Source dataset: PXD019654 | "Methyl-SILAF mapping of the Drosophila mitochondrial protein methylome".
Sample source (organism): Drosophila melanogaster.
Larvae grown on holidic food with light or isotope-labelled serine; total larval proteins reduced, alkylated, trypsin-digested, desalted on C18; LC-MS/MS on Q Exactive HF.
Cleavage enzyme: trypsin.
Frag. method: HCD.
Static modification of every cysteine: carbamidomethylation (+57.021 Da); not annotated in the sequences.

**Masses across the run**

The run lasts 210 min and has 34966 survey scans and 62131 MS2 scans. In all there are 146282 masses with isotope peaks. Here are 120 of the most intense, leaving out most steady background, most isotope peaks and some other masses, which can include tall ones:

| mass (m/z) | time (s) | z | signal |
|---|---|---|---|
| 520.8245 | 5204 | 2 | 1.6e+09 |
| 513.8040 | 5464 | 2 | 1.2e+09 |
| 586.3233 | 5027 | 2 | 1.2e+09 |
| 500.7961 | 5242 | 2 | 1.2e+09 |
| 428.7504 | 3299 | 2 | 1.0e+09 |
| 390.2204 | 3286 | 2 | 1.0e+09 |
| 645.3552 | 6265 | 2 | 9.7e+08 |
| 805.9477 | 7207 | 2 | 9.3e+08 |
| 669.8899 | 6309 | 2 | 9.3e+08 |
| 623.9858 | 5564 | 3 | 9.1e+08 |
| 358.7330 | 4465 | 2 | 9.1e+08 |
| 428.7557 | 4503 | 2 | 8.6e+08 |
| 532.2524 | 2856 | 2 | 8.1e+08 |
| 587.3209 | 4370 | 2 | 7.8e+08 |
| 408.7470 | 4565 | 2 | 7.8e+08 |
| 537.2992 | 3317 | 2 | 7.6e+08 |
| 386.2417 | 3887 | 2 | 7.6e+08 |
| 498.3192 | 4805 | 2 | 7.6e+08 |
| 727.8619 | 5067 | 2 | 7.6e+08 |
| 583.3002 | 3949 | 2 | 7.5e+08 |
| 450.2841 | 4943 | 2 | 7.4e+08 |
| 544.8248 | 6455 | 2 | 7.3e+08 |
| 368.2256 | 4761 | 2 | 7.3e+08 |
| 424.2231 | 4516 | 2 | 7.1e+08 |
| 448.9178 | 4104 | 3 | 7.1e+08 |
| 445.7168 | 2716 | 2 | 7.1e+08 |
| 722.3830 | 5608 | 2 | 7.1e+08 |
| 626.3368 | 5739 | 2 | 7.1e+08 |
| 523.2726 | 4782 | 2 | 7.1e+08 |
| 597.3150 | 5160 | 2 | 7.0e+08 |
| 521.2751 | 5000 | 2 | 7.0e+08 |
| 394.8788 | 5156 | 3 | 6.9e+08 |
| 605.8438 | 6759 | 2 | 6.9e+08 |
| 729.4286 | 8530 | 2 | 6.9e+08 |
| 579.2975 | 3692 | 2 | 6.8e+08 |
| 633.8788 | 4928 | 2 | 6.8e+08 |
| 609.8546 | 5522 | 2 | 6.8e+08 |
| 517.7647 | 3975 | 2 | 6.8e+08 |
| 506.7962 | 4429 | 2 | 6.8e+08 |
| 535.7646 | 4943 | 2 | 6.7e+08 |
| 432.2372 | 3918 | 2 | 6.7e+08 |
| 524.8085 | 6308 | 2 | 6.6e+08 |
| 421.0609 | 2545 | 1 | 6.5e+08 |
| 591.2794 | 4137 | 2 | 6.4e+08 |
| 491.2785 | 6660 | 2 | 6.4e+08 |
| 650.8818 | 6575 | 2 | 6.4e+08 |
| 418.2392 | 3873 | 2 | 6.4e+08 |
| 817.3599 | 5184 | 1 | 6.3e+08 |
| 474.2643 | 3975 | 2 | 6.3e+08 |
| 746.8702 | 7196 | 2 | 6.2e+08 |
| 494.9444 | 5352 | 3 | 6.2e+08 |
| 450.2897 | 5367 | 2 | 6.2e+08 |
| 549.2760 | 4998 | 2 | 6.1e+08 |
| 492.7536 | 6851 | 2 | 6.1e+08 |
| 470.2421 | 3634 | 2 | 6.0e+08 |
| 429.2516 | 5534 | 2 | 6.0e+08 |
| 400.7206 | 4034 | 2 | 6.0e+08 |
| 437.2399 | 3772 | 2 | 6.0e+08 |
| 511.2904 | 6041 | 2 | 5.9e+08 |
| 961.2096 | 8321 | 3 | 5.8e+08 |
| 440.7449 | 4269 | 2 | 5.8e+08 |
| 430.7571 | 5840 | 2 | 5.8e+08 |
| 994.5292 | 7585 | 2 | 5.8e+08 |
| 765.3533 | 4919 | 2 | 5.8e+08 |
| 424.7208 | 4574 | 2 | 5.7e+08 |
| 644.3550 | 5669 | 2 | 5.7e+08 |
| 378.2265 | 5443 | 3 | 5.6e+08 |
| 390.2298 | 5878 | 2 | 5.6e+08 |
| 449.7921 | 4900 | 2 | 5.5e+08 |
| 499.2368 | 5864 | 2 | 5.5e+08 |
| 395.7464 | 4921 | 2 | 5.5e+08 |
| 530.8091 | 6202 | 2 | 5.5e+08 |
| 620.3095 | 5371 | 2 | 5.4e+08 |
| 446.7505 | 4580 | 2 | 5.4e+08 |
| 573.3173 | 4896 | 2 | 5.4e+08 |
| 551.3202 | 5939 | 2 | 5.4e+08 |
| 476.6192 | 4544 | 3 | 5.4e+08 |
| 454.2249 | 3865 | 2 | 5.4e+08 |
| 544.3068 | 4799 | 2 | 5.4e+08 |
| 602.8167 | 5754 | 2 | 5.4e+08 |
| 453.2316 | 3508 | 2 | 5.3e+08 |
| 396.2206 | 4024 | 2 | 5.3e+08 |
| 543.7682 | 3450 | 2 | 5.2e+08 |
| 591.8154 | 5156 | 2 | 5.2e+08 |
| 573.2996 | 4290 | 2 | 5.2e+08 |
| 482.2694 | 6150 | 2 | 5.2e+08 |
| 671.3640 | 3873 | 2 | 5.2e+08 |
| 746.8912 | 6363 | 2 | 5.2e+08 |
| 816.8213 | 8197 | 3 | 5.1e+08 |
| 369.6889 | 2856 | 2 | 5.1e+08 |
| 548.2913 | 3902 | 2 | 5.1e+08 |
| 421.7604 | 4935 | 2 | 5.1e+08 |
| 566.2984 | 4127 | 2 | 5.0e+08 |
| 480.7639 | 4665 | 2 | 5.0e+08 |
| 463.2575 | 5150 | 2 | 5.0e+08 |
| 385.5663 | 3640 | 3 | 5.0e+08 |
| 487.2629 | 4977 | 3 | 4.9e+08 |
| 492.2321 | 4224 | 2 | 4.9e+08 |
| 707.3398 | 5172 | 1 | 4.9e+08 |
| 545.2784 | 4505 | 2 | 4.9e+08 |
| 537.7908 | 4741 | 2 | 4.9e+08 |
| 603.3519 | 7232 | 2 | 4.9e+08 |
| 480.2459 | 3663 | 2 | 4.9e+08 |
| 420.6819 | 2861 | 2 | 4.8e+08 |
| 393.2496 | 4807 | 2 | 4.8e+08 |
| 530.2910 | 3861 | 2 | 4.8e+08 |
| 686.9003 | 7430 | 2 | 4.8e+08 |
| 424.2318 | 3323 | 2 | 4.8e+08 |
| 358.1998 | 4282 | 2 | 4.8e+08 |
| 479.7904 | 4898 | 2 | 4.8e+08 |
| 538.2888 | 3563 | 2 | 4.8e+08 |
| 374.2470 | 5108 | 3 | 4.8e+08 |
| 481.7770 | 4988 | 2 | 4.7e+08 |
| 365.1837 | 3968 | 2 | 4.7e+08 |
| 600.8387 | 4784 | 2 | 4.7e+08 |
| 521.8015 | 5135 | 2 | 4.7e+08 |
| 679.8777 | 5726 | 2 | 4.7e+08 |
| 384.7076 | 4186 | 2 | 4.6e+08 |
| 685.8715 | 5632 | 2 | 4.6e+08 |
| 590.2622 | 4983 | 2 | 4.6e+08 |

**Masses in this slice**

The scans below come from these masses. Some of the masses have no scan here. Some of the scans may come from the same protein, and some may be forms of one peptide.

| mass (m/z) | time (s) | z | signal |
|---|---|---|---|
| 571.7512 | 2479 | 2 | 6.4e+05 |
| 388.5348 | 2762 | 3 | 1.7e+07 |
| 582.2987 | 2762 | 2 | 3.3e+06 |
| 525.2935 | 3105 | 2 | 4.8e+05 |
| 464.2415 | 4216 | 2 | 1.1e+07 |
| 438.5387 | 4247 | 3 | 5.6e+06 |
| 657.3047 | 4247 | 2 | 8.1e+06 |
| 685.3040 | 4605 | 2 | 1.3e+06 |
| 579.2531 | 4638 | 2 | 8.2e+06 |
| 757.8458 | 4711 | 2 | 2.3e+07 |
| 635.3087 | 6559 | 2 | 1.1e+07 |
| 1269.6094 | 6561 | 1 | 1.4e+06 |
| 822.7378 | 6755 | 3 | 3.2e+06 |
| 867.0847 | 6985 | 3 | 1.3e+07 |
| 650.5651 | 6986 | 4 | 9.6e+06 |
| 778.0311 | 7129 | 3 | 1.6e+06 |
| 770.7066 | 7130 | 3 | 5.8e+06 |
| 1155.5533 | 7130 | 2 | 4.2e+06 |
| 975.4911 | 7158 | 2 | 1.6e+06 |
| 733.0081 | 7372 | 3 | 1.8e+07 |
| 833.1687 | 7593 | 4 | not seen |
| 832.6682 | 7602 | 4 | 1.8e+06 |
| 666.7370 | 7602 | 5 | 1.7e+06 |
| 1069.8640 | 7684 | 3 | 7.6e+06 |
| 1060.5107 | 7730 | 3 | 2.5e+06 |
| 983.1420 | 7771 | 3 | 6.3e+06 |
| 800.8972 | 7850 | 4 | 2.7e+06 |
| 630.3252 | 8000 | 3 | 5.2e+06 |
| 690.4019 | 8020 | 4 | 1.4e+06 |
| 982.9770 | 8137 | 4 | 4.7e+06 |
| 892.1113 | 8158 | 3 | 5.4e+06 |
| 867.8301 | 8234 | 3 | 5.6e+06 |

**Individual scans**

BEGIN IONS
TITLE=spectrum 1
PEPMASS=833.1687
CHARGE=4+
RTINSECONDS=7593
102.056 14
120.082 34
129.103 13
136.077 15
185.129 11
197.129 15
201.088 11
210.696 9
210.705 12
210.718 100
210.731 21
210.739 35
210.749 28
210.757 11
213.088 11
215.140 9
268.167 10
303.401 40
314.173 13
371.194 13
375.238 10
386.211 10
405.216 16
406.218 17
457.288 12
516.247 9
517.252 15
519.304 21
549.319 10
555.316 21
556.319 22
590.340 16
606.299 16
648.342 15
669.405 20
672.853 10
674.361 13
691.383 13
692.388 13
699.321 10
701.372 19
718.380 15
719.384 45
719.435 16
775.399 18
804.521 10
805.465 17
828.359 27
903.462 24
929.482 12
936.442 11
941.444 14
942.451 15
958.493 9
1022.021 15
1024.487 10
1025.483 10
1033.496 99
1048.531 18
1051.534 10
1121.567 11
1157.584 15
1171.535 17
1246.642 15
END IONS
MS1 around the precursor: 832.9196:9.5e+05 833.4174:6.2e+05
Shortlist:
  HITEMSELTEIGAGPMAAQIFGNAGKEHMKK as its M+3 isotope (low)
From: propanoyl-CoA C-acyltransferase (Dmel\CG17597, Q9VJ44), if the peptide is right
Peak annotations: 719.384 is y21^3 | 120.082 is imm F | 828.359 is b7 | 1171.535 is b10 | 1246.642 is y11 | 942.451 is b8 13C | 1022.021 is y20^2 | 941.444 is b8 | 102.056 is imm E | 129.103 is y1-18 | 929.482 is y17^2 | 699.321 is b6 | 1025.483 is b9-18 13C | 1024.487 is b9-18

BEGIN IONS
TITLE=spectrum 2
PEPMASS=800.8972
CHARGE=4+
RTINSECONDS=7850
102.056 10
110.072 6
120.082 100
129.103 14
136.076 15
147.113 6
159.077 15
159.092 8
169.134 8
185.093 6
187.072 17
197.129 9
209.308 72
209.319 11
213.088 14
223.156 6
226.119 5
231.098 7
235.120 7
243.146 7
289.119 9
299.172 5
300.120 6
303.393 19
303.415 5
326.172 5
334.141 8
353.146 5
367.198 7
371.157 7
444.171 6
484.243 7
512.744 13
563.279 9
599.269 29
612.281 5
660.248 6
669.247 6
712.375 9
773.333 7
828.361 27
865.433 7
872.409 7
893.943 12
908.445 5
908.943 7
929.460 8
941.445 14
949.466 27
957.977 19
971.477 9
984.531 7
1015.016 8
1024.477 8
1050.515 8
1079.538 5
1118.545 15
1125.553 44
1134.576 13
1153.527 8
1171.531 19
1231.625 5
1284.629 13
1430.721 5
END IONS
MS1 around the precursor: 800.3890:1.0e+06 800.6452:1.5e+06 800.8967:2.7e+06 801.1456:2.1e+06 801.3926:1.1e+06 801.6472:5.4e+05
Shortlist:
  HITEMSELTEIGAGPMAAQIFGNAGKEHMK as its M+2 isotope (fairly high)
From: propanoyl-CoA C-acyltransferase (Dmel\CG17597, Q9VJ44)
Peak annotations: 120.082 is imm F | 949.466 is y19-17^2 | 828.361 is b7 | 1171.531 is b10 | 957.977 is y19^2 | 1118.545 is y10 | 941.445 is b8 | 213.088 is internal TE-18 | 129.103 is y1-18 | 1284.629 is b11 | 512.744 is b9-18^2 | 893.943 is y17^2 | 102.056 is imm E | 971.477 is y9 | 929.460 is y18^2 | 1153.527 is b10-18 | 1024.477 is b9-18 | 865.433 is y16^2 | 231.098 is internal TE | 110.072 is imm H | 147.113 is y1 | 223.156 is a2 | 612.281 is b5 | 1430.721 is y13 | 1231.625 is y11 | 299.172 is internal IGAG | 226.119 is internal AGP

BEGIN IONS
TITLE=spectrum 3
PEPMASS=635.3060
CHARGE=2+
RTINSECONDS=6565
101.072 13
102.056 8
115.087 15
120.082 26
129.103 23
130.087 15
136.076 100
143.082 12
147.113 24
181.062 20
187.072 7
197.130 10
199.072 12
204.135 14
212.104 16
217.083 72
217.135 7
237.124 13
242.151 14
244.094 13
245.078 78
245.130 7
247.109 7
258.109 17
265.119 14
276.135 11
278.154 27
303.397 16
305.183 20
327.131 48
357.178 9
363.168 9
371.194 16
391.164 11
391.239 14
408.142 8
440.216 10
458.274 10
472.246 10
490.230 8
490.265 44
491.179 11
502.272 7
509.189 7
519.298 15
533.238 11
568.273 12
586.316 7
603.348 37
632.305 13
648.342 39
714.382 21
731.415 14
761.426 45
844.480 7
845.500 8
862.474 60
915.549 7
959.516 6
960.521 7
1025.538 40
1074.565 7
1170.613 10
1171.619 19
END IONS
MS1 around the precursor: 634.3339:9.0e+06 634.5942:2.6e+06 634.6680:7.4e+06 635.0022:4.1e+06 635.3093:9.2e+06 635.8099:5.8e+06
Shortlist:
  DEYTLEQIMK (high)
From: propanoyl-CoA C-acyltransferase (Dmel\CG17597, Q9VJ44)
Peak annotations: 136.076 is imm Y | 245.078 is b2 | 217.083 is a2 | 862.474 is y7 | 761.426 is y6 | 1025.538 is y8 | 648.342 is y5 | 278.154 is y2 | 147.113 is y1 | 129.103 is y1-18 | 258.109 is internal EQ | 371.194 is internal LEQ | 130.087 is y1-17 | 519.298 is y4 | 242.151 is internal QI | 265.119 is internal YT | 391.239 is y3 | 101.072 is imm Q | 237.124 is internal YT-28 | 491.179 is b4-18 | 472.246 is internal TLEQ | 102.056 is imm E | 408.142 is b3 | 247.109 is internal YT-18 | 502.272 is y4-17 | 509.189 is b4

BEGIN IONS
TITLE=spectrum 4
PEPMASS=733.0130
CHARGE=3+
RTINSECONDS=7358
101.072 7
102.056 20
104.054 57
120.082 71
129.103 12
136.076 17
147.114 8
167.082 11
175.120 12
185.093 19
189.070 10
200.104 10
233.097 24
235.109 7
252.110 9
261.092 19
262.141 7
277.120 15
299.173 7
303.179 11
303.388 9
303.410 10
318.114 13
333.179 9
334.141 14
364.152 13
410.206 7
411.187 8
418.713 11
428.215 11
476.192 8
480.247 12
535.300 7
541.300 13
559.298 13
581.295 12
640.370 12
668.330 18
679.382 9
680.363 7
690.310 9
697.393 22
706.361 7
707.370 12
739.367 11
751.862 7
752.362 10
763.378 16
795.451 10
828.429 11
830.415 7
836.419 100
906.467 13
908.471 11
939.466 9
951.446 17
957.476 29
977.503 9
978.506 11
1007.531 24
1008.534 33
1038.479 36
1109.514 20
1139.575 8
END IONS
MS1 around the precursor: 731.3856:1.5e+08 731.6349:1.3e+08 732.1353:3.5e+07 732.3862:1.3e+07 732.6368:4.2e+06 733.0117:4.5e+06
Shortlist:
  QAVEIVGMEMASDPASTFADK (high)
From: propanoyl-CoA C-acyltransferase (Dmel\CG17597, Q9VJ44)
Peak annotations: 836.419 is y8 | 120.082 is imm F | 104.054 is imm M | 1038.479 is y10 | 957.476 is b9 | 233.097 is internal ME-28 | 697.393 is b7 | 102.056 is imm E | 1109.514 is y11 | 261.092 is internal ME | 668.330 is y6 | 951.446 is y9 | 334.141 is internal FAD | 318.114 is internal GME | 541.300 is b5 | 129.103 is y1-18 | 480.247 is y4 | 581.295 is y5 | 640.370 is b6 | 418.713 is y8^2 | 828.429 is b8 | 739.367 is y7 | 428.215 is b4 | 200.104 is b2 | 189.070 is internal GM | 679.382 is b7-18 | 939.466 is b9-18 | 333.179 is y3 | 411.187 is b4-17 | 147.114 is y1 | 410.206 is b4-18 | 680.363 is b7-17 | 262.141 is y2 | 299.173 is b3 | 101.072 is a1

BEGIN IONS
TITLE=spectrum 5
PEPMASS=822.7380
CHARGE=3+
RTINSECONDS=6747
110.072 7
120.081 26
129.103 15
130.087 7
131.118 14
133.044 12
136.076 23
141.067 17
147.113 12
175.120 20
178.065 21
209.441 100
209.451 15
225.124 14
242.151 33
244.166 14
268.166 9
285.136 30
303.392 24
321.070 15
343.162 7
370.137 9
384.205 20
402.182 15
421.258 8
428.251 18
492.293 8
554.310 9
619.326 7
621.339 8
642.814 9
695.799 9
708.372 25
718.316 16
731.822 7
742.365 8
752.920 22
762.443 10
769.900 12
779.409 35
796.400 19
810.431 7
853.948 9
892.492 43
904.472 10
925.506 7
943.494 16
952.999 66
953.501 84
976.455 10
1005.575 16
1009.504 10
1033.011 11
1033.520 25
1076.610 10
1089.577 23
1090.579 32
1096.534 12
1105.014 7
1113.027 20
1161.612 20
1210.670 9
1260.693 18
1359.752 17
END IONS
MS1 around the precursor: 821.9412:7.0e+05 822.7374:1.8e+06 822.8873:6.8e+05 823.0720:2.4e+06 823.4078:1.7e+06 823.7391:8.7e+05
Shortlist:
  LQCCPTSDGSGAAILASEAFVRR (fairly high)
From: propanoyl-CoA C-acyltransferase (Dmel\CG17597, Q9VJ44)
Peak annotations: 953.501 is y19^2 13C | 952.999 is y19^2 | 242.151 is b2 | 120.081 is imm F | 1033.520 is y20^2 13C | 752.920 is y15^2 | 1113.027 is y21^2 | 175.120 is y1 | 402.182 is b3 | 225.124 is b2-17 | 133.044 is imm C(cam) | 1033.011 is y20^2 | 904.472 is y18^2 | 853.948 is y17^2 | 810.431 is y16^2

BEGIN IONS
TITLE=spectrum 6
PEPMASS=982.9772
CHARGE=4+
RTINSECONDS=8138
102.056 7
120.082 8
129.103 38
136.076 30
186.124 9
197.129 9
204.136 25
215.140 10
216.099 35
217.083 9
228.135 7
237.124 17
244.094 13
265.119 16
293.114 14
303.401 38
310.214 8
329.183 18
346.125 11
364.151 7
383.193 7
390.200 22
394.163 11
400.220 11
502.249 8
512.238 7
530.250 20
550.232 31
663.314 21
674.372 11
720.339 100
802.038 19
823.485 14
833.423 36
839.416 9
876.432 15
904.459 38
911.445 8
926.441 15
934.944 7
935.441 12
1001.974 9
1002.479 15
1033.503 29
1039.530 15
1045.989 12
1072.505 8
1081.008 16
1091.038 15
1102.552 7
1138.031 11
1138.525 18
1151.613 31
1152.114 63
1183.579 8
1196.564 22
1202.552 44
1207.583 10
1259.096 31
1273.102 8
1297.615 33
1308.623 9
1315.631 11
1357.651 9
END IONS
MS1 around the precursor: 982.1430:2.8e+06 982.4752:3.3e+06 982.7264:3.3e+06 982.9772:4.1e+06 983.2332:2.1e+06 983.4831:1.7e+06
Shortlist:
  SGYKPQDVQVVELHDCFSANELITYEALGLCGEGK as its M+2 isotope (high)
From: propanoyl-CoA C-acyltransferase (Dmel\CG17597, Q9VJ44)
Peak annotations: 720.339 is y7 | 1202.552 is b21^2 | 129.103 is y1-18 | 904.459 is y9 | 833.423 is y8 | 216.099 is internal QD-28 | 1297.615 is y12 | 1259.096 is b22^2 | 550.232 is y5 | 136.076 is imm Y | 1033.503 is y10 | 204.136 is y2 | 390.200 is y4 | 1196.564 is y11 | 663.314 is y6 | 802.038 is b21^3 | 1138.525 is b20^2 13C | 237.124 is internal TY-28 | 265.119 is internal TY | 1081.008 is b19^2 | 1002.479 is b17^2 13C | 293.114 is internal YE | 244.094 is internal QD | 1138.031 is b20^2 | 394.163 is internal TYE | 1315.631 is b23^2 | 215.140 is internal IT | 1001.974 is b17^2 | 839.416 is b15-18^2 | 1357.651 is b24-17^2 | 186.124 is y2-18 | 197.129 is internal IT-18 | 120.082 is imm F | 1072.505 is b19-17^2 | 502.249 is b9^2 | 1102.552 is b10 | 102.056 is imm E | 228.135 is internal VQ | 364.151 is internal YEA

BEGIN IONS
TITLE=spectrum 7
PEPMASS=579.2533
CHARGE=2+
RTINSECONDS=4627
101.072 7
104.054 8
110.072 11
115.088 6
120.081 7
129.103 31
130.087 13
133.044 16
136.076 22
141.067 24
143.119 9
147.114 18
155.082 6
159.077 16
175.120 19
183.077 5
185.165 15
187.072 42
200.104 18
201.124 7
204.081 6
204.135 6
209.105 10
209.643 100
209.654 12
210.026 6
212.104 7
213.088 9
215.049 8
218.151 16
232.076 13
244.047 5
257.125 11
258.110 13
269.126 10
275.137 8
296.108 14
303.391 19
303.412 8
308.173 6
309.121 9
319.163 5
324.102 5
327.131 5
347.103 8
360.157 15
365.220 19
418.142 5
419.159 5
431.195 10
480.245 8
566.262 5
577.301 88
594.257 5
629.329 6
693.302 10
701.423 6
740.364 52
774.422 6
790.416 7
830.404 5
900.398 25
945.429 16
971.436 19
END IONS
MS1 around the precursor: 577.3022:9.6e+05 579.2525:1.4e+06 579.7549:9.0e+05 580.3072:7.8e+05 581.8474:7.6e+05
Shortlist:
  ADACYPDFAK (high)
From: propanoyl-CoA C-acyltransferase (Dmel\CG17597, Q9VJ44)
Peak annotations: 577.301 is y5 | 740.364 is y6 | 187.072 is b2 | 129.103 is y1-18 | 900.398 is y7 | 136.076 is imm Y | 365.220 is y3 | 971.436 is y8 | 147.114 is y1 | 133.044 is imm C(cam) | 159.077 is a2 | 218.151 is y2 | 360.157 is internal PDF | 130.087 is y1-17 | 258.110 is b3 | 431.195 is internal PDFA | 347.103 is internal DAC | 480.245 is y4 | 120.081 is imm F | 201.124 is y2-17 | 418.142 is b4

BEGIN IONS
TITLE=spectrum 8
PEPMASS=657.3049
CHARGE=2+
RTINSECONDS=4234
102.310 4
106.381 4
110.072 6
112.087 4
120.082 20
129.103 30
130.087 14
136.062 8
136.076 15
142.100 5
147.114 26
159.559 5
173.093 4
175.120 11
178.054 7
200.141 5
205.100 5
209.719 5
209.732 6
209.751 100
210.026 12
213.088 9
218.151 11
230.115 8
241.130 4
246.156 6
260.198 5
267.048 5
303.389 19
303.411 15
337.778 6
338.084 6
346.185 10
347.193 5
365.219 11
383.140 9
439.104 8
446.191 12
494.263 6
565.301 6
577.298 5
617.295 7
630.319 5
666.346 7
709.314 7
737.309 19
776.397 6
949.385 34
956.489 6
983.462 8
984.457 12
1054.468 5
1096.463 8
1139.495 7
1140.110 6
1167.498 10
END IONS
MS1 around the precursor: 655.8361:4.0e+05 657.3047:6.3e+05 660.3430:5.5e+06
Relative to scan 7, this peptide measures about 156.10 Da heavier. The peaks in common include that scan's y1, y2, y3 and y5.
Shortlist:
  RADACYPDFAK (fairly high)
From: propanoyl-CoA C-acyltransferase (Dmel\CG17597, Q9VJ44)
Peak annotations: 949.385 is b8 | 129.103 is y1-18 | 147.114 is y1 | 120.082 is imm F | 737.309 is b6 | 136.076 is imm Y | 130.087 is y1-17 | 218.151 is y2 | 365.219 is y3 | 1167.498 is b10 | 1096.463 is b9 | 1139.495 is y10-18 | 709.314 is a6 | 200.141 is y2-18 | 577.298 is y5 | 112.087 is imm R-17

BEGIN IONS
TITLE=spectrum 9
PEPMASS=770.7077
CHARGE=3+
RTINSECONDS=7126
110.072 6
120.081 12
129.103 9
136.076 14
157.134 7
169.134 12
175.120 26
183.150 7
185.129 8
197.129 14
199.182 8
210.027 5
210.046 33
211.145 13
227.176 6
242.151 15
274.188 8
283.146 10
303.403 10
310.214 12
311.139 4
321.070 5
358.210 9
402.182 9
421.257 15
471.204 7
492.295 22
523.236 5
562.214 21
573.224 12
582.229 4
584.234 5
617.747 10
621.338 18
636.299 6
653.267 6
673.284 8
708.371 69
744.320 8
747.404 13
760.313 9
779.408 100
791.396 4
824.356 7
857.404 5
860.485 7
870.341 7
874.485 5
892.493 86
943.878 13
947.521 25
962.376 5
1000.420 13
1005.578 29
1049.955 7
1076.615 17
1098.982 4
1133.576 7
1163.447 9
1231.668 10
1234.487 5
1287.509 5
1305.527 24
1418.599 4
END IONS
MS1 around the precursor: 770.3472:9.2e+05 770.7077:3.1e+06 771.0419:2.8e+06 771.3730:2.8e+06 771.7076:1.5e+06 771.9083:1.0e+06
Relative to scan 5, this peptide measures about 156.09 Da lighter. Shared peaks include scan 5's b2, b3 and y1.
Shortlist:
  LQCCPTSDGSGAAILASEAFVR (high)
From: propanoyl-CoA C-acyltransferase (Dmel\CG17597, Q9VJ44)
Peak annotations: 779.408 is y7 | 892.493 is y8 | 708.371 is y6 | 1005.578 is y9 | 175.120 is y1 | 1305.527 is b13 | 492.295 is y4 | 562.214 is b4 | 621.338 is y5 | 1076.615 is y10 | 242.151 is b2 | 421.257 is y3 | 120.081 is imm F | 760.313 is b6 | 1163.447 is b11 | 402.182 is b3 | 185.129 is internal AI | 274.188 is y2 | 199.182 is internal IL-28 | 157.134 is internal AI-28 | 227.176 is internal IL | 1287.509 is b13-18 | 962.376 is b8 | 874.485 is y8-18 | 321.070 is internal CC | 1234.487 is b12 | 1418.599 is b14
Probable co-eluting peptide: YFGNISLGTDVSLR (2+, m/z 771.41): 311.139 is b2 | 747.404 is y7 | 860.485 is y8 | 947.521 is y9 | 1231.668 is y12

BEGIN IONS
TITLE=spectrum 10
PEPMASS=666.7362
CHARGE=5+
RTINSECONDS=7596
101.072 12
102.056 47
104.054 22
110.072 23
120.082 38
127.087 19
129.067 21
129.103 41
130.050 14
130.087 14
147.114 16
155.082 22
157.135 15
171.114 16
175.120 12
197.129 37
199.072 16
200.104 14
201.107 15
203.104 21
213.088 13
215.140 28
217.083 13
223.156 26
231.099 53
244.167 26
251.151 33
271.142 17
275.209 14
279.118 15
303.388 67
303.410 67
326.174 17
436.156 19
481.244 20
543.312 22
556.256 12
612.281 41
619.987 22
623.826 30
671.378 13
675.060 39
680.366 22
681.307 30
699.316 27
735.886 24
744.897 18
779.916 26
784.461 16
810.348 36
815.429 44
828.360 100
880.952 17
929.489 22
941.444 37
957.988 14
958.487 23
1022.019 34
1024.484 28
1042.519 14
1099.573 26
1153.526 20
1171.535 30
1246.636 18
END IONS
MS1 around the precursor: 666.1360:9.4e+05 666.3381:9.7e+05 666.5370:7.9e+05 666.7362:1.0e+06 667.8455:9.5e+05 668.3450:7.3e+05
Shortlist:
  HITEMSELTEIGAGPMAAQIFGNAGKEHMKK as its M+3 isotope (high)
From: propanoyl-CoA C-acyltransferase (Dmel\CG17597, Q9VJ44)
Peak annotations: 828.360 is b7 | 231.099 is internal TE | 102.056 is imm E | 815.429 is y15^2 | 612.281 is b5 | 129.103 is y1-18 | 120.082 is imm F | 197.129 is internal IT-18 | 941.444 is b8 | 810.348 is b7-18 | 1022.019 is y20^2 | 251.151 is b2 | 623.826 is y11^2 | 681.307 is b6-18 | 1171.535 is b10 | 1024.484 is b9-18 | 215.140 is internal IT | 699.316 is b6 | 779.916 is y14^2 | 1099.573 is y10 | 223.156 is a2 | 735.886 is y13-17^2 | 110.072 is imm H | 958.487 is y18^2 13C | 619.987 is y17^3 | 104.054 is imm M | 155.082 is internal GP | 929.489 is y17^2 | 680.366 is y12^2 | 543.312 is y4 | 129.067 is internal GA | 203.104 is internal TE-28 | 481.244 is b4 | 1153.526 is b10-18 | 127.087 is internal GP-28 | 1246.636 is y11 | 271.142 is internal AAQ | 880.952 is y16^2 | 171.114 is internal IG | 199.072 is internal SE-18 | 147.114 is y1 | 200.104 is internal AQ | 130.087 is y1-17 | 957.988 is y18^2 | 275.209 is y2 | 213.088 is internal TE-18 | 217.083 is internal SE | 101.072 is imm Q

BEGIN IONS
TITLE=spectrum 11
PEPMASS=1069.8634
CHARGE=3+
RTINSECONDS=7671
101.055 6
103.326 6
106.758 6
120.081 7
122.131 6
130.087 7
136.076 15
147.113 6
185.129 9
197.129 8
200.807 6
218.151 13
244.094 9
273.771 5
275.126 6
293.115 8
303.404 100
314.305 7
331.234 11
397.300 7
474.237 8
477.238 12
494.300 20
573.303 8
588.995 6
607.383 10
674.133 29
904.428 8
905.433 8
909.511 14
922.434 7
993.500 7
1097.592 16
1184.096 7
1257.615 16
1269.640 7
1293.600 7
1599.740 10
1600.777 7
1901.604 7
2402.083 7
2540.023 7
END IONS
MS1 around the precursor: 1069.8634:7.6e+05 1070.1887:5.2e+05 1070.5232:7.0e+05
Shortlist:
  AIYEVGMTGIPVYNVNNNCSTGSSALYLAK as its M+1 isotope (fairly high)
From: propanoyl-CoA C-acyltransferase (Dmel\CG17597, Q9VJ44)
Peak annotations: 494.300 is y4 | 1257.615 is y12 | 1097.592 is y11 | 136.076 is imm Y | 909.511 is y9 | 218.151 is y2 | 477.238 is b4 | 331.234 is y3 | 1599.740 is y15 | 607.383 is y5 | 185.129 is b2 | 573.303 is internal PVYNV | 905.433 is b9-18 13C | 474.237 is internal PVYN | 904.428 is b9-18 | 922.434 is b9 | 130.087 is y1-17 | 147.113 is y1

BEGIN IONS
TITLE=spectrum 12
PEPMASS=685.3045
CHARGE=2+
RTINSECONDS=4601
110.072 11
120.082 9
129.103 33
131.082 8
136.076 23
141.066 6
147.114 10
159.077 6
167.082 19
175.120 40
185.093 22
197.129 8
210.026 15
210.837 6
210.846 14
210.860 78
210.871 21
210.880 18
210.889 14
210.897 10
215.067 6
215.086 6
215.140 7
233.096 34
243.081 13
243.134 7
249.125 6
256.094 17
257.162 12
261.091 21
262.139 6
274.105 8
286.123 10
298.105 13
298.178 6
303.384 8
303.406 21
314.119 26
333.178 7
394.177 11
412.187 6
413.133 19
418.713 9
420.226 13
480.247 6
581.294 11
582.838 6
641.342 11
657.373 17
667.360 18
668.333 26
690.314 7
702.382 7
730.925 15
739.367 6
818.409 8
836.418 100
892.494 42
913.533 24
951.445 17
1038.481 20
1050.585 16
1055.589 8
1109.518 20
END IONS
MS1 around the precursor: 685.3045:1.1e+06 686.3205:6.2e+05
Relative to scan 4, this peptide measures about 827.42 Da lighter. Shared peaks include scan 4's y5, y6, y7, y8, y8^2, y9, y10 and y11.
Shortlist:
  EMASDPASTFADK (high)
From: propanoyl-CoA C-acyltransferase (Dmel\CG17597, Q9VJ44)
Peak annotations: 836.418 is y8 | 233.096 is a2 | 129.103 is y1-18 | 314.119 is b3-18 | 668.333 is y6 | 261.091 is b2 | 1038.481 is y10 | 1109.518 is y11 | 951.445 is y9 | 256.094 is internal ASD-18 | 243.081 is b2-18 | 581.294 is y5 | 147.114 is y1 | 120.082 is imm F | 418.713 is y8^2 | 274.105 is internal ASD | 818.409 is y8-18 | 333.178 is y3 | 739.367 is y7 | 480.247 is y4 | 262.139 is y2

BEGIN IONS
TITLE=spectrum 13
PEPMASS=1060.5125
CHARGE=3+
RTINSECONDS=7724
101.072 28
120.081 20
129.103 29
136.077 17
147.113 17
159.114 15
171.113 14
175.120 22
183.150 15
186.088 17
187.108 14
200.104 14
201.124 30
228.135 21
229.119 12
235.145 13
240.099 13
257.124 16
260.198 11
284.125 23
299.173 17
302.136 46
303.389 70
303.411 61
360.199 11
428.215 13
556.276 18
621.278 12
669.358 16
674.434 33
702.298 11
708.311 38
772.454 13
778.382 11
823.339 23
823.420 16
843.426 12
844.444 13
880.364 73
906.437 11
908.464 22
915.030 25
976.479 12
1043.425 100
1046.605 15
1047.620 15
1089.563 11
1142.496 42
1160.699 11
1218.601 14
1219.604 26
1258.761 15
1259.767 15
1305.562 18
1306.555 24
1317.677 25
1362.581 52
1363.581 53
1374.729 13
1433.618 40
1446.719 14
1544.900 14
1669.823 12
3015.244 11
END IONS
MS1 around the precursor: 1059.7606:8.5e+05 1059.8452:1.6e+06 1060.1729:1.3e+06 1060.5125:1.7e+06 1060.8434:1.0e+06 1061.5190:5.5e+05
Shortlist:
  ALQDAGIKYEEVQ(deam)QAVAGYVYGDSTCGQR as its M+2 isotope (medium)
  ALQDAGIKYEEVQQAVAGYVYGDSTCGQR as its M+3 isotope (very low)
The extra dalton could be deamidation or an isotope peak.
From: a variant or close relative of propanoyl-CoA C-acyltransferase (Dmel\CG17597, Q9VJ44)
Peak annotations for the leading candidate: 1043.425 is y9 | 880.364 is y8 | 1363.581 is y12 13C | 1362.581 is y12 | 302.136 is y5-18^2 | 1142.496 is y10 | 1433.618 is y13 | 708.311 is y6 | 201.124 is internal EV-28 | 101.072 is imm Q | 1219.604 is b11 13C | 1317.677 is b12 | 1306.555 is y11 13C | 823.339 is y7 | 908.464 is b17^2 | 175.120 is y1 | 228.135 is internal VAG | 556.276 is b6 | 1305.562 is y11 | 136.077 is imm Y | 186.088 is internal GQ | 299.173 is internal QAV | 669.358 is b7 | 200.104 is internal QA | 171.113 is internal GI | 1218.601 is b11 | 1446.719 is b13 | 428.215 is b4 | 229.119 is internal EV | 621.278 is y5 | 1089.563 is b10 | 360.199 is y3

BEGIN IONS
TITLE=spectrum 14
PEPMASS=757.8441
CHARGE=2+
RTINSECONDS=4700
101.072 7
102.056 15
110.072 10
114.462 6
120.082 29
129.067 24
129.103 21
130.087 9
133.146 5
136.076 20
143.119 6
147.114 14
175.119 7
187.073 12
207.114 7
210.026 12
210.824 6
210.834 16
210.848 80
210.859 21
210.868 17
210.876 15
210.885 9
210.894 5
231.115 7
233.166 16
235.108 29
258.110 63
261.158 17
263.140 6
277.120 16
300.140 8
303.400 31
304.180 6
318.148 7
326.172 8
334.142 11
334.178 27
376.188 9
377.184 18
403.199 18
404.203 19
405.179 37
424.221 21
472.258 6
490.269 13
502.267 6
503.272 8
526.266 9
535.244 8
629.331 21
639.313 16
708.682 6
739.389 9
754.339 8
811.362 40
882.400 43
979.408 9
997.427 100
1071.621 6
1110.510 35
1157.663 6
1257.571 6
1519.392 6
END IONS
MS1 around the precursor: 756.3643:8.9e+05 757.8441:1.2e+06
Shortlist:
  AGEFIDAGDNTYGGK (high)
From: propanoyl-CoA C-acyltransferase (Dmel\CG17597, Q9VJ44)
Peak annotations: 997.427 is y10 | 258.110 is b3 | 882.400 is y9 | 811.362 is y8 | 405.179 is b4 | 1110.510 is y11 | 120.082 is imm F | 129.067 is b2 | 424.221 is y4 | 129.103 is y1-18 | 136.076 is imm Y | 377.184 is a4 | 261.158 is y3 | 639.313 is y6 | 277.120 is internal EF | 102.056 is imm E | 147.114 is y1 | 187.073 is internal GE | 334.142 is internal GEF | 979.408 is y10-18 | 376.188 is internal FID | 130.087 is y1-17 | 754.339 is y7 | 101.072 is a2 | 1257.571 is y12

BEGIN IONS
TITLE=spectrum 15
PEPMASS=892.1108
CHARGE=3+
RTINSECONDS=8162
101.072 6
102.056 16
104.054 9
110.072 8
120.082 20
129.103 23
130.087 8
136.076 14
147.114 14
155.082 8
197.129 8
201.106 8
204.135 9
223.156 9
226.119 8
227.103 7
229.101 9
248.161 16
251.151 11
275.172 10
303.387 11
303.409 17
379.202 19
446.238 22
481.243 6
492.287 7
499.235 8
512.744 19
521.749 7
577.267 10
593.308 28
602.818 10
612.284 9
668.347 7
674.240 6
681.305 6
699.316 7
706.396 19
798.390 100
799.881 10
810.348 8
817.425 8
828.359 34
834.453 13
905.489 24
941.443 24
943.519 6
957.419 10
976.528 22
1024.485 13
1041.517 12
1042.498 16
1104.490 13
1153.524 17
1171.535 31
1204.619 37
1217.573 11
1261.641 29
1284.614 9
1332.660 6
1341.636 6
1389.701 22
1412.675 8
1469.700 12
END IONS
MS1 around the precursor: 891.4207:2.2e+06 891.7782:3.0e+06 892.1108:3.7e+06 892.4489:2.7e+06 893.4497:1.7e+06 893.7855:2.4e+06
Shortlist:
  HITEMSELTEIGAGPMAAQIFGNAGK as its M+1 isotope (high)
From: propanoyl-CoA C-acyltransferase (Dmel\CG17597, Q9VJ44)
Peak annotations: 1204.619 is y12 | 828.359 is b7 | 1171.535 is b10 | 1261.641 is y13 | 593.308 is y6 | 941.443 is b8 | 905.489 is y9 | 129.103 is y1-18 | 976.528 is y10 | 446.238 is y5 | 1389.701 is y15 | 120.082 is imm F | 706.396 is y7 | 512.744 is b9-18^2 | 1153.524 is b10-18 | 1042.498 is b9 | 102.056 is imm E | 147.114 is y1 | 1024.485 is b9-18 | 834.453 is y8 | 1469.700 is b14 | 251.151 is b2 | 577.267 is b10-18^2 | 602.818 is y12^2 | 275.172 is y3 | 223.156 is a2 | 612.284 is b5 | 229.101 is internal PM | 1284.614 is b11 | 204.135 is y2 | 104.054 is imm M | 817.425 is y8-17 | 810.348 is b7-18 | 226.119 is internal AGP | 499.235 is internal PMAAQ | 155.082 is internal GP | 110.072 is imm H | 130.087 is y1-17 | 1412.675 is b13 | 201.106 is internal PM-28 | 699.316 is b6 | 521.749 is b9^2 | 1341.636 is b12 | 481.243 is b4 | 101.072 is imm Q | 681.305 is b6-18

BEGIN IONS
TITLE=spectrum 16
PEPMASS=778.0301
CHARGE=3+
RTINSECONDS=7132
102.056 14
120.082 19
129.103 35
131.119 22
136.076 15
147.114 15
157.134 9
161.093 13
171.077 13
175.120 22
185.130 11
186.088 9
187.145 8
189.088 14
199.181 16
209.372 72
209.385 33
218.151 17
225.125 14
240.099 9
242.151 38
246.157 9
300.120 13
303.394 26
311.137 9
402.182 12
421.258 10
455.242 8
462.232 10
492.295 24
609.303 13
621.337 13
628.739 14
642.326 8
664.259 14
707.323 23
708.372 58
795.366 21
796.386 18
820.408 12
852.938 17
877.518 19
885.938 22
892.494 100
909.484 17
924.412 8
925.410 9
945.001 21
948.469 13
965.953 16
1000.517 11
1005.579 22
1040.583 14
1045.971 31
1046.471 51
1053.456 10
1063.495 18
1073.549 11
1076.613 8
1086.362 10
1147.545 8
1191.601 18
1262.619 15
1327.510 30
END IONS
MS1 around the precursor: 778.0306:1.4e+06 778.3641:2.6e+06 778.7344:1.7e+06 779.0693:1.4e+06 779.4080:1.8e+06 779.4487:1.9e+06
Compared with scan 9, the neutral mass is about 21.97 Da heavier. The peaks in common include that scan's y1, y3, y4, y5, y6, y8, y9 and y10. Moved by the same mass: that scan's b13 to 1327.510.
Shortlist:
  LQCCPTSDGSGAAILASEAFVR with a sodium ion in place of a proton (+21.982 Da) (unlocalised) (fairly high)
From: propanoyl-CoA C-acyltransferase (Dmel\CG17597, Q9VJ44)
Peak annotations: 892.494 is y8 | 708.372 is y6 | 1046.471 is y20^2 13C | 242.151 is b2 | 1045.971 is y20^2 | 1327.510 is b13 | 492.295 is y4 | 1005.579 is y9 | 175.120 is y1 | 885.938 is y18^2 | 120.082 is imm F | 965.953 is y19^2 | 225.125 is b2-17 | 102.056 is imm E | 621.337 is y5 | 402.182 is b3 | 421.258 is y3 | 1076.613 is y10

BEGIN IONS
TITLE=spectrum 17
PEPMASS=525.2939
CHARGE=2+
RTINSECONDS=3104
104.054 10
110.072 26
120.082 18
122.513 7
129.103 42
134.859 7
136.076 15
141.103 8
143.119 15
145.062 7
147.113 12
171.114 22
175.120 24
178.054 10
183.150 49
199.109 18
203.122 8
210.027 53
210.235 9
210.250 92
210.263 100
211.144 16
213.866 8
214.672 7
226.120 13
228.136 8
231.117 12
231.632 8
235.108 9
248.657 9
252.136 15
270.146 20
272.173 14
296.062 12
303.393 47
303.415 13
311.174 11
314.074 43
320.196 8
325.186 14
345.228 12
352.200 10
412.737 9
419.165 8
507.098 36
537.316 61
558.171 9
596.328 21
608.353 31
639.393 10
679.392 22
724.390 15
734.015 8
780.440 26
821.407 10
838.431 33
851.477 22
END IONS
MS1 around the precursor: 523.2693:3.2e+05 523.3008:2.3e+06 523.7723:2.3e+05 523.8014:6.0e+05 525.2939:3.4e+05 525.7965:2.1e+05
Shortlist:
  TPATAAPAPPR (high)
From: Synapsin (Syn, Q24546)
Peak annotations: 537.316 is y5 | 608.353 is y6 | 780.440 is y8 | 175.120 is y1 | 679.392 is y7 | 851.477 is y9 | 171.114 is a2 | 270.146 is b3 | 199.109 is b2 | 252.136 is b3-18 | 272.173 is y2 | 311.174 is internal AAPA | 352.200 is y3-17

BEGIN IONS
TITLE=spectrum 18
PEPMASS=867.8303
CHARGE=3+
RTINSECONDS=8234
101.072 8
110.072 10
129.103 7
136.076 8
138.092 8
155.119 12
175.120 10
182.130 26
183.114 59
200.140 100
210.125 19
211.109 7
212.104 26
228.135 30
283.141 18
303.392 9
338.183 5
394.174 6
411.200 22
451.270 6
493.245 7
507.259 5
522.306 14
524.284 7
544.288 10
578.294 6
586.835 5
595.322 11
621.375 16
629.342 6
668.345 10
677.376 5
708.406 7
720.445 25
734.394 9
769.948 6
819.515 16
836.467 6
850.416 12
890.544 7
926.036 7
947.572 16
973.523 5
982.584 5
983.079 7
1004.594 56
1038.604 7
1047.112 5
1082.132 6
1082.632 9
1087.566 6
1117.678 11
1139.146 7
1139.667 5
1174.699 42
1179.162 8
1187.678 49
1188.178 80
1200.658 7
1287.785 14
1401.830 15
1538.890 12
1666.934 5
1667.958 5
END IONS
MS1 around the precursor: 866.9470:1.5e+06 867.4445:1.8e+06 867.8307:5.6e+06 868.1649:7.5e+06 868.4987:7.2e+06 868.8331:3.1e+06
Shortlist:
  QVPNAQLALQHNLGLGGAVVVALYR (high)
From: propanoyl-CoA C-acyltransferase (Dmel\CG17597, Q9VJ44)
Peak annotations: 200.140 is a2 | 1188.178 is y23^2 13C | 1004.594 is y10 | 1187.678 is y23^2 | 1174.699 is y12 | 228.135 is b2 | 212.104 is internal PN | 720.445 is y6 | 411.200 is internal PNAQ | 210.125 is b2-18 | 283.141 is internal PNA | 621.375 is y5 | 819.515 is y7 | 947.572 is y9 | 1401.830 is y14 | 1287.785 is y13 | 522.306 is y4 | 1538.890 is y15 | 1117.678 is y11 | 595.322 is internal PNAQLA | 175.120 is y1 | 110.072 is imm H | 734.394 is b7-17 | 1082.632 is y21^2 13C | 136.076 is imm Y | 1179.162 is y23-17^2 | 101.072 is a1 | 211.109 is b2-17 | 983.079 is y19^2 13C | 890.544 is y8 | 524.284 is internal PNAQL | 1200.658 is b11 | 493.245 is b5-17 | 926.036 is y18^2 | 1139.146 is y22^2 | 769.948 is y15^2 | 1082.132 is y21^2 | 451.270 is y3 | 338.183 is y2 | 1666.934 is y16 | 982.584 is y19^2

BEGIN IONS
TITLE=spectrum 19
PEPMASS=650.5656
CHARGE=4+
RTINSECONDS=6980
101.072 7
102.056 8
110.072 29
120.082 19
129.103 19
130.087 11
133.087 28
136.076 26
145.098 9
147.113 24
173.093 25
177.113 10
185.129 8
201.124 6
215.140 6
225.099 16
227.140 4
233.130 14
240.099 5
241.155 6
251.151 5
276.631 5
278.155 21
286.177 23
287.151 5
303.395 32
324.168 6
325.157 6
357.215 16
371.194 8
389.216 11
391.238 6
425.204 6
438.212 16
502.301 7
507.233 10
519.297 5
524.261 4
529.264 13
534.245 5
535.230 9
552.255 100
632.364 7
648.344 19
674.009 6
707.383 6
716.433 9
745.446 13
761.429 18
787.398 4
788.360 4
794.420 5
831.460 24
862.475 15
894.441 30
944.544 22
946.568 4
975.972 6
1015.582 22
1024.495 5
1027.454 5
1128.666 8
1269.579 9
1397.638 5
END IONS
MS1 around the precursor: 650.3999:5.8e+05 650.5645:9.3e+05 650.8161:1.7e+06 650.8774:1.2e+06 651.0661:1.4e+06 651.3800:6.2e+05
Compared with scan 3, the neutral mass is about 1329.64 Da heavier. Shared peaks include scan 3's y1, y2, y3, y4, y5, y6 and y7.
Shortlist:
  HSVNNPYSQFRDEYTLEQIMK (high)
From: propanoyl-CoA C-acyltransferase (Dmel\CG17597, Q9VJ44)
Peak annotations: 552.255 is b5 | 894.441 is y14^2 | 110.072 is imm H | 136.076 is imm Y | 147.113 is y1 | 278.155 is y2 | 120.082 is imm F | 129.103 is y1-18 | 648.344 is y5 | 761.429 is y6 | 225.099 is b2 | 438.212 is b4 | 862.475 is y7 | 130.087 is y1-17 | 535.230 is b5-17 | 371.194 is internal LEQ | 102.056 is imm E | 101.072 is imm Q | 391.238 is y3 | 215.140 is internal TL | 975.972 is y15^2 | 324.168 is b3 | 325.157 is b6^2 | 1027.454 is b9 | 519.297 is y4 | 534.245 is b5-18 | 1024.495 is y16^2 | 276.631 is b5^2 | 524.261 is a5
Probable co-eluting peptide: TALAIDTIINQK (2+, m/z 650.88): 173.093 is b2 | 286.177 is b3 | 357.215 is b4 | 389.216 is y3 | 502.301 is y4 | 716.433 is y6 | 831.460 is y7 | 944.544 is y8 | 1015.582 is y9 | 1128.666 is y10

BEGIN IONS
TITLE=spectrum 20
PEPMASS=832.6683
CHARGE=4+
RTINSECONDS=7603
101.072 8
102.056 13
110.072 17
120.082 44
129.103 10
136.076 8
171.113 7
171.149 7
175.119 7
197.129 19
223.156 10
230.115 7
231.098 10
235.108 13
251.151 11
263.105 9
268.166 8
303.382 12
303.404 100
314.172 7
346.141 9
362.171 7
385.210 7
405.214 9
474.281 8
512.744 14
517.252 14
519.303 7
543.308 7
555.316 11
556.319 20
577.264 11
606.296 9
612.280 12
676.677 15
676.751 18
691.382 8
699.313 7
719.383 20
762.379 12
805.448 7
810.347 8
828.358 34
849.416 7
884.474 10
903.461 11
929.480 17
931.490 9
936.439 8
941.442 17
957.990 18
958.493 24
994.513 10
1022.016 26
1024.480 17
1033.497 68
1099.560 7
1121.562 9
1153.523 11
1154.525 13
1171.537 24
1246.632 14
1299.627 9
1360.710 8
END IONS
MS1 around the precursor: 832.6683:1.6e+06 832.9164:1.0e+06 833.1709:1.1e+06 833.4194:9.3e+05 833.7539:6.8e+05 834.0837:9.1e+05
Shortlist:
  HITEMSELTEIGAGPMAAQIFGNAGKEHMKK as its M+1 isotope (fairly high)
From: propanoyl-CoA C-acyltransferase (Dmel\CG17597, Q9VJ44)
Peak annotations: 120.082 is imm F | 828.358 is b7 | 1022.016 is y20^2 | 958.493 is y18^2 13C | 1171.537 is b10 | 719.383 is y21^3 | 957.990 is y18^2 | 110.072 is imm H | 1024.480 is b9-18 | 941.442 is b8 | 929.480 is y17^2 | 512.744 is b9-18^2 | 1246.632 is y11 | 1154.525 is b10-18 13C | 102.056 is imm E | 762.379 is y22^3 | 612.280 is b5 | 251.151 is b2 | 577.264 is b10-18^2 | 1153.523 is b10-18 | 129.103 is y1-18 | 223.156 is a2 | 810.347 is b7-18 | 101.072 is imm Q | 699.313 is b6 | 1099.560 is y10 | 543.308 is y4

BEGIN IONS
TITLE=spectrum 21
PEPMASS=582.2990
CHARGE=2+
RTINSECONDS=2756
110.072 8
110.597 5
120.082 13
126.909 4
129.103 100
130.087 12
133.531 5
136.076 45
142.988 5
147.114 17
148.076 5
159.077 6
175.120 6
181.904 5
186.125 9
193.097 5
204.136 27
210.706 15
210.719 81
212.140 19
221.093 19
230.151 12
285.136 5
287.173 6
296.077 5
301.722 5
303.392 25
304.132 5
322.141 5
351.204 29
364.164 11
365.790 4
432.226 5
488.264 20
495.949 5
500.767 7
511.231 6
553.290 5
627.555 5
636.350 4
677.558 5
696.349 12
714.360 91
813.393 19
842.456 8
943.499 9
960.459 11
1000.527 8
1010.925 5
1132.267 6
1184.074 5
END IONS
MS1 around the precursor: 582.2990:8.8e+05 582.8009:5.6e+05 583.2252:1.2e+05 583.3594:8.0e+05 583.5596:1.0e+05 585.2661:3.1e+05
Shortlist:
  YGTKPEHFGK (high)
From: propanoyl-CoA C-acyltransferase (Dmel\CG17597, Q9VJ44)
Peak annotations: 129.103 is y1-18 | 714.360 is y6 | 136.076 is imm Y | 351.204 is y3 | 204.136 is y2 | 488.264 is y4 | 221.093 is b2 | 813.393 is b7 | 212.140 is internal TK-18 | 147.114 is y1 | 120.082 is imm F | 696.349 is y6-18 | 230.151 is internal TK | 130.087 is y1-17 | 364.164 is internal PEH | 960.459 is b8 | 943.499 is y8 | 186.125 is y2-18 | 110.072 is imm H | 842.456 is y7 | 1000.527 is y9 | 500.767 is y9^2 | 511.231 is internal PEHF | 287.173 is internal GTK | 159.077 is internal GT | 285.136 is internal HF | 432.226 is b4-18 | 322.141 is b3 | 193.097 is a2 | 304.132 is b3-18

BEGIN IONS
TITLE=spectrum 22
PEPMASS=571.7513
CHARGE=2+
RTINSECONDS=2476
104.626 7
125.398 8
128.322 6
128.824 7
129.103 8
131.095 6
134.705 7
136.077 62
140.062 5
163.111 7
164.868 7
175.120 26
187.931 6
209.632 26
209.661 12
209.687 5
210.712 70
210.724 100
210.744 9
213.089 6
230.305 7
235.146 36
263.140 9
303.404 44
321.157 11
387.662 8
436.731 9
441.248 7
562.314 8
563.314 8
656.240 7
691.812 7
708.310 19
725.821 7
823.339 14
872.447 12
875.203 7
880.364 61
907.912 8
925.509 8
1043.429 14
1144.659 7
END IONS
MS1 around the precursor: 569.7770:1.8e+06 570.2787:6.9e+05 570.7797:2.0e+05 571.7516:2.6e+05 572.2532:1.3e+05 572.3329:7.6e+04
Shortlist:
  VYGDSTCGQR (high)
From: propanoyl-CoA C-acyltransferase (Dmel\CG17597, Q9VJ44)
Peak annotations: 136.077 is imm Y | 880.364 is y8 | 235.146 is a2 | 175.120 is y1 | 708.310 is y6 | 1043.429 is y9 | 823.339 is y7 | 263.140 is b2

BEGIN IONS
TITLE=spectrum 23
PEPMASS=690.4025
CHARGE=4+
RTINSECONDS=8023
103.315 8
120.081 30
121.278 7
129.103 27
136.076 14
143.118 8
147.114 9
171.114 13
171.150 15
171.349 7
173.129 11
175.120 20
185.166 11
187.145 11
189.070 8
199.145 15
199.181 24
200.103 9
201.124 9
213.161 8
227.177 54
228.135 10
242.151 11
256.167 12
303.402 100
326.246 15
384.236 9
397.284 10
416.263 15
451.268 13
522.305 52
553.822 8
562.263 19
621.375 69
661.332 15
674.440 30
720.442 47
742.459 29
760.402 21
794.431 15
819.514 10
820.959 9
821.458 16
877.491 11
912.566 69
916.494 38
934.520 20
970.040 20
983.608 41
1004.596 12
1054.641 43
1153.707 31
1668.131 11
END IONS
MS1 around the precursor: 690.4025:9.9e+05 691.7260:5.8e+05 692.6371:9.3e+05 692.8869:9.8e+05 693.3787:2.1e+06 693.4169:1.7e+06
Shortlist:
  RQVPNAQLALQHNLGLGGAVVVALYR as its M+1 isotope (fairly high)
From: propanoyl-CoA C-acyltransferase (Dmel\CG17597, Q9VJ44)
Peak annotations: 621.375 is y5 | 522.305 is y4 | 720.442 is y6 | 175.120 is y1 | 970.040 is b19^2 | 934.520 is b18^2 | 821.458 is b15^2 13C | 794.431 is b7 | 136.076 is imm Y | 451.268 is y3 | 1004.596 is y10 | 877.491 is b16^2 | 819.514 is y7 | 228.135 is internal GLG | 820.959 is b15^2 | 384.236 is b3

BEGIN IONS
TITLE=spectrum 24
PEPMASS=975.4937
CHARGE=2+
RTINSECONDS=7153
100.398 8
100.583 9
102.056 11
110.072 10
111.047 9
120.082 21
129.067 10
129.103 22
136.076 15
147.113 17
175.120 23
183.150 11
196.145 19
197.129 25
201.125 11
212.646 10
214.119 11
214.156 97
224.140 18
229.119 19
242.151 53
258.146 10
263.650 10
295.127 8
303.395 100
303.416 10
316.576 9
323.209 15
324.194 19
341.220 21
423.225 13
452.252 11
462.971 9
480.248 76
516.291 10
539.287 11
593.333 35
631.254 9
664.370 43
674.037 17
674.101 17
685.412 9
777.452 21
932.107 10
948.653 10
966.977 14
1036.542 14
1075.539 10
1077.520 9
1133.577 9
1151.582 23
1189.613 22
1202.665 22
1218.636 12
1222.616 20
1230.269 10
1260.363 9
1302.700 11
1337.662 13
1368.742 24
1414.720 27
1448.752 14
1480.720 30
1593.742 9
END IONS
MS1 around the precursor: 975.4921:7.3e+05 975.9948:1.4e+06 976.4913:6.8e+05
Shortlist:
  QIVESGNADCVLALGFEK (high)
From: a variant or close relative of propanoyl-CoA C-acyltransferase (Dmel\CG17597, Q9VJ44)
Peak annotations: 214.156 is a2 | 480.248 is y4 | 242.151 is b2 | 664.370 is y6 | 593.333 is y5 | 1480.720 is y14 | 1151.582 is y10 | 129.103 is y1-18 | 341.220 is b3 | 120.082 is imm F | 777.452 is y7 | 1222.616 is y11 | 324.194 is b3-17 | 229.119 is internal VE | 224.140 is b2-18 | 147.113 is y1 | 323.209 is b3-18 | 1036.542 is y9 | 966.977 is prec-17^2 | 423.225 is y3 | 452.252 is b4-18 | 102.056 is imm E | 201.125 is internal VE-28 | 539.287 is b5-18 | 258.146 is y2-18 | 1133.577 is y10-18

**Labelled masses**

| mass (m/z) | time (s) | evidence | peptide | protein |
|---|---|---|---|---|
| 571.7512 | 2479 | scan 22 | VYGDSTCGQR | propanoyl-CoA C-acyltransferase (Q9VJ44) |
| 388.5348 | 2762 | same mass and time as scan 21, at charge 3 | YGTKPEHFGK | propanoyl-CoA C-acyltransferase (Q9VJ44) |
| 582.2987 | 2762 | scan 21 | YGTKPEHFGK | propanoyl-CoA C-acyltransferase (Q9VJ44) |
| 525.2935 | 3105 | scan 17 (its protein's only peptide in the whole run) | TPATAAPAPPR | Syn (rests on one peptide) |
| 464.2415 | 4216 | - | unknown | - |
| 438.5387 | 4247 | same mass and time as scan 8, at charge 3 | RADACYPDFAK | propanoyl-CoA C-acyltransferase (Q9VJ44) |
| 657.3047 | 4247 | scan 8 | RADACYPDFAK | propanoyl-CoA C-acyltransferase (Q9VJ44) |
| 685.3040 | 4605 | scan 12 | EMASDPASTFADK | propanoyl-CoA C-acyltransferase (Q9VJ44) |
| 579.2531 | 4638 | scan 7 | ADACYPDFAK | propanoyl-CoA C-acyltransferase (Q9VJ44) |
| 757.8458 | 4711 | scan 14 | AGEFIDAGDNTYGGK | propanoyl-CoA C-acyltransferase (Q9VJ44) |
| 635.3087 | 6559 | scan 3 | DEYTLEQIMK | propanoyl-CoA C-acyltransferase (Q9VJ44) |
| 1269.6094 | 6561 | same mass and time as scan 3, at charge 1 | DEYTLEQIMK | propanoyl-CoA C-acyltransferase (Q9VJ44) |
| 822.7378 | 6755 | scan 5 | LQCCPTSDGSGAAILASEAFVRR | propanoyl-CoA C-acyltransferase (Q9VJ44) |
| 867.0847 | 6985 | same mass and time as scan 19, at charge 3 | HSVNNPYSQFRDEYTLEQIMK | propanoyl-CoA C-acyltransferase (Q9VJ44) |
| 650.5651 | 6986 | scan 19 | HSVNNPYSQFRDEYTLEQIMK | propanoyl-CoA C-acyltransferase (Q9VJ44) |
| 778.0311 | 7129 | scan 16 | LQCCPTSDGSGAAILASEAFVR, carrying a sodium ion in place of a proton (+21.982 Da) at an undetermined site | propanoyl-CoA C-acyltransferase (Q9VJ44) |
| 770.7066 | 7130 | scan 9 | LQCCPTSDGSGAAILASEAFVR | propanoyl-CoA C-acyltransferase (Q9VJ44) |
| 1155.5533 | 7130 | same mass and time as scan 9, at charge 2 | LQCCPTSDGSGAAILASEAFVR | propanoyl-CoA C-acyltransferase (Q9VJ44) |
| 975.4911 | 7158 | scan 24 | QIVESGNADCVLALGFEK | a variant or close relative of propanoyl-CoA C-acyltransferase (Q9VJ44) |
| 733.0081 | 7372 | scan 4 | QAVEIVGMEMASDPASTFADK | propanoyl-CoA C-acyltransferase (Q9VJ44) |
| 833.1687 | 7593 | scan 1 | HITEMSELTEIGAGPMAAQIFGNAGKEHMKK as its M+3 isotope (uncertain) | propanoyl-CoA C-acyltransferase (Q9VJ44), if the peptide is right |
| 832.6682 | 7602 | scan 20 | HITEMSELTEIGAGPMAAQIFGNAGKEHMKK as its M+1 isotope | propanoyl-CoA C-acyltransferase (Q9VJ44) |
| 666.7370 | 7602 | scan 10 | HITEMSELTEIGAGPMAAQIFGNAGKEHMKK as its M+3 isotope | propanoyl-CoA C-acyltransferase (Q9VJ44) |
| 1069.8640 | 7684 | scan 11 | AIYEVGMTGIPVYNVNNNCSTGSSALYLAK as its M+1 isotope | propanoyl-CoA C-acyltransferase (Q9VJ44) |
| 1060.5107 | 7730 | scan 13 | ALQDAGIKYEEVQ(deam)QAVAGYVYGDSTCGQR as its M+2 isotope (uncertain) | a variant or close relative of propanoyl-CoA C-acyltransferase (Q9VJ44) |
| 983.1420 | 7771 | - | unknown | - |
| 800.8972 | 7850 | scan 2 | HITEMSELTEIGAGPMAAQIFGNAGKEHMK as its M+2 isotope | propanoyl-CoA C-acyltransferase (Q9VJ44) |
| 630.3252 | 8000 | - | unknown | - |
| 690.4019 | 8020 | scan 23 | RQVPNAQLALQHNLGLGGAVVVALYR as its M+1 isotope | propanoyl-CoA C-acyltransferase (Q9VJ44) |
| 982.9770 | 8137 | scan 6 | SGYKPQDVQVVELHDCFSANELITYEALGLCGEGK as its M+2 isotope | propanoyl-CoA C-acyltransferase (Q9VJ44) |
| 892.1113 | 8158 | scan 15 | HITEMSELTEIGAGPMAAQIFGNAGK as its M+1 isotope | propanoyl-CoA C-acyltransferase (Q9VJ44) |
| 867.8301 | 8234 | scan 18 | QVPNAQLALQHNLGLGGAVVVALYR | propanoyl-CoA C-acyltransferase (Q9VJ44) |

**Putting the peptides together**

- Scans 2, 3, 4, 5, 6, 7, 8, 9, 10, 11, 12, 13, 14, 15, 16, 18, 19, 20, 21, 22, 23 and 24: 20 peptides of propanoyl-CoA C-acyltransferase (Dmel\CG17597, Q9VJ44) or of its close relatives. Scan 1 may belong here too.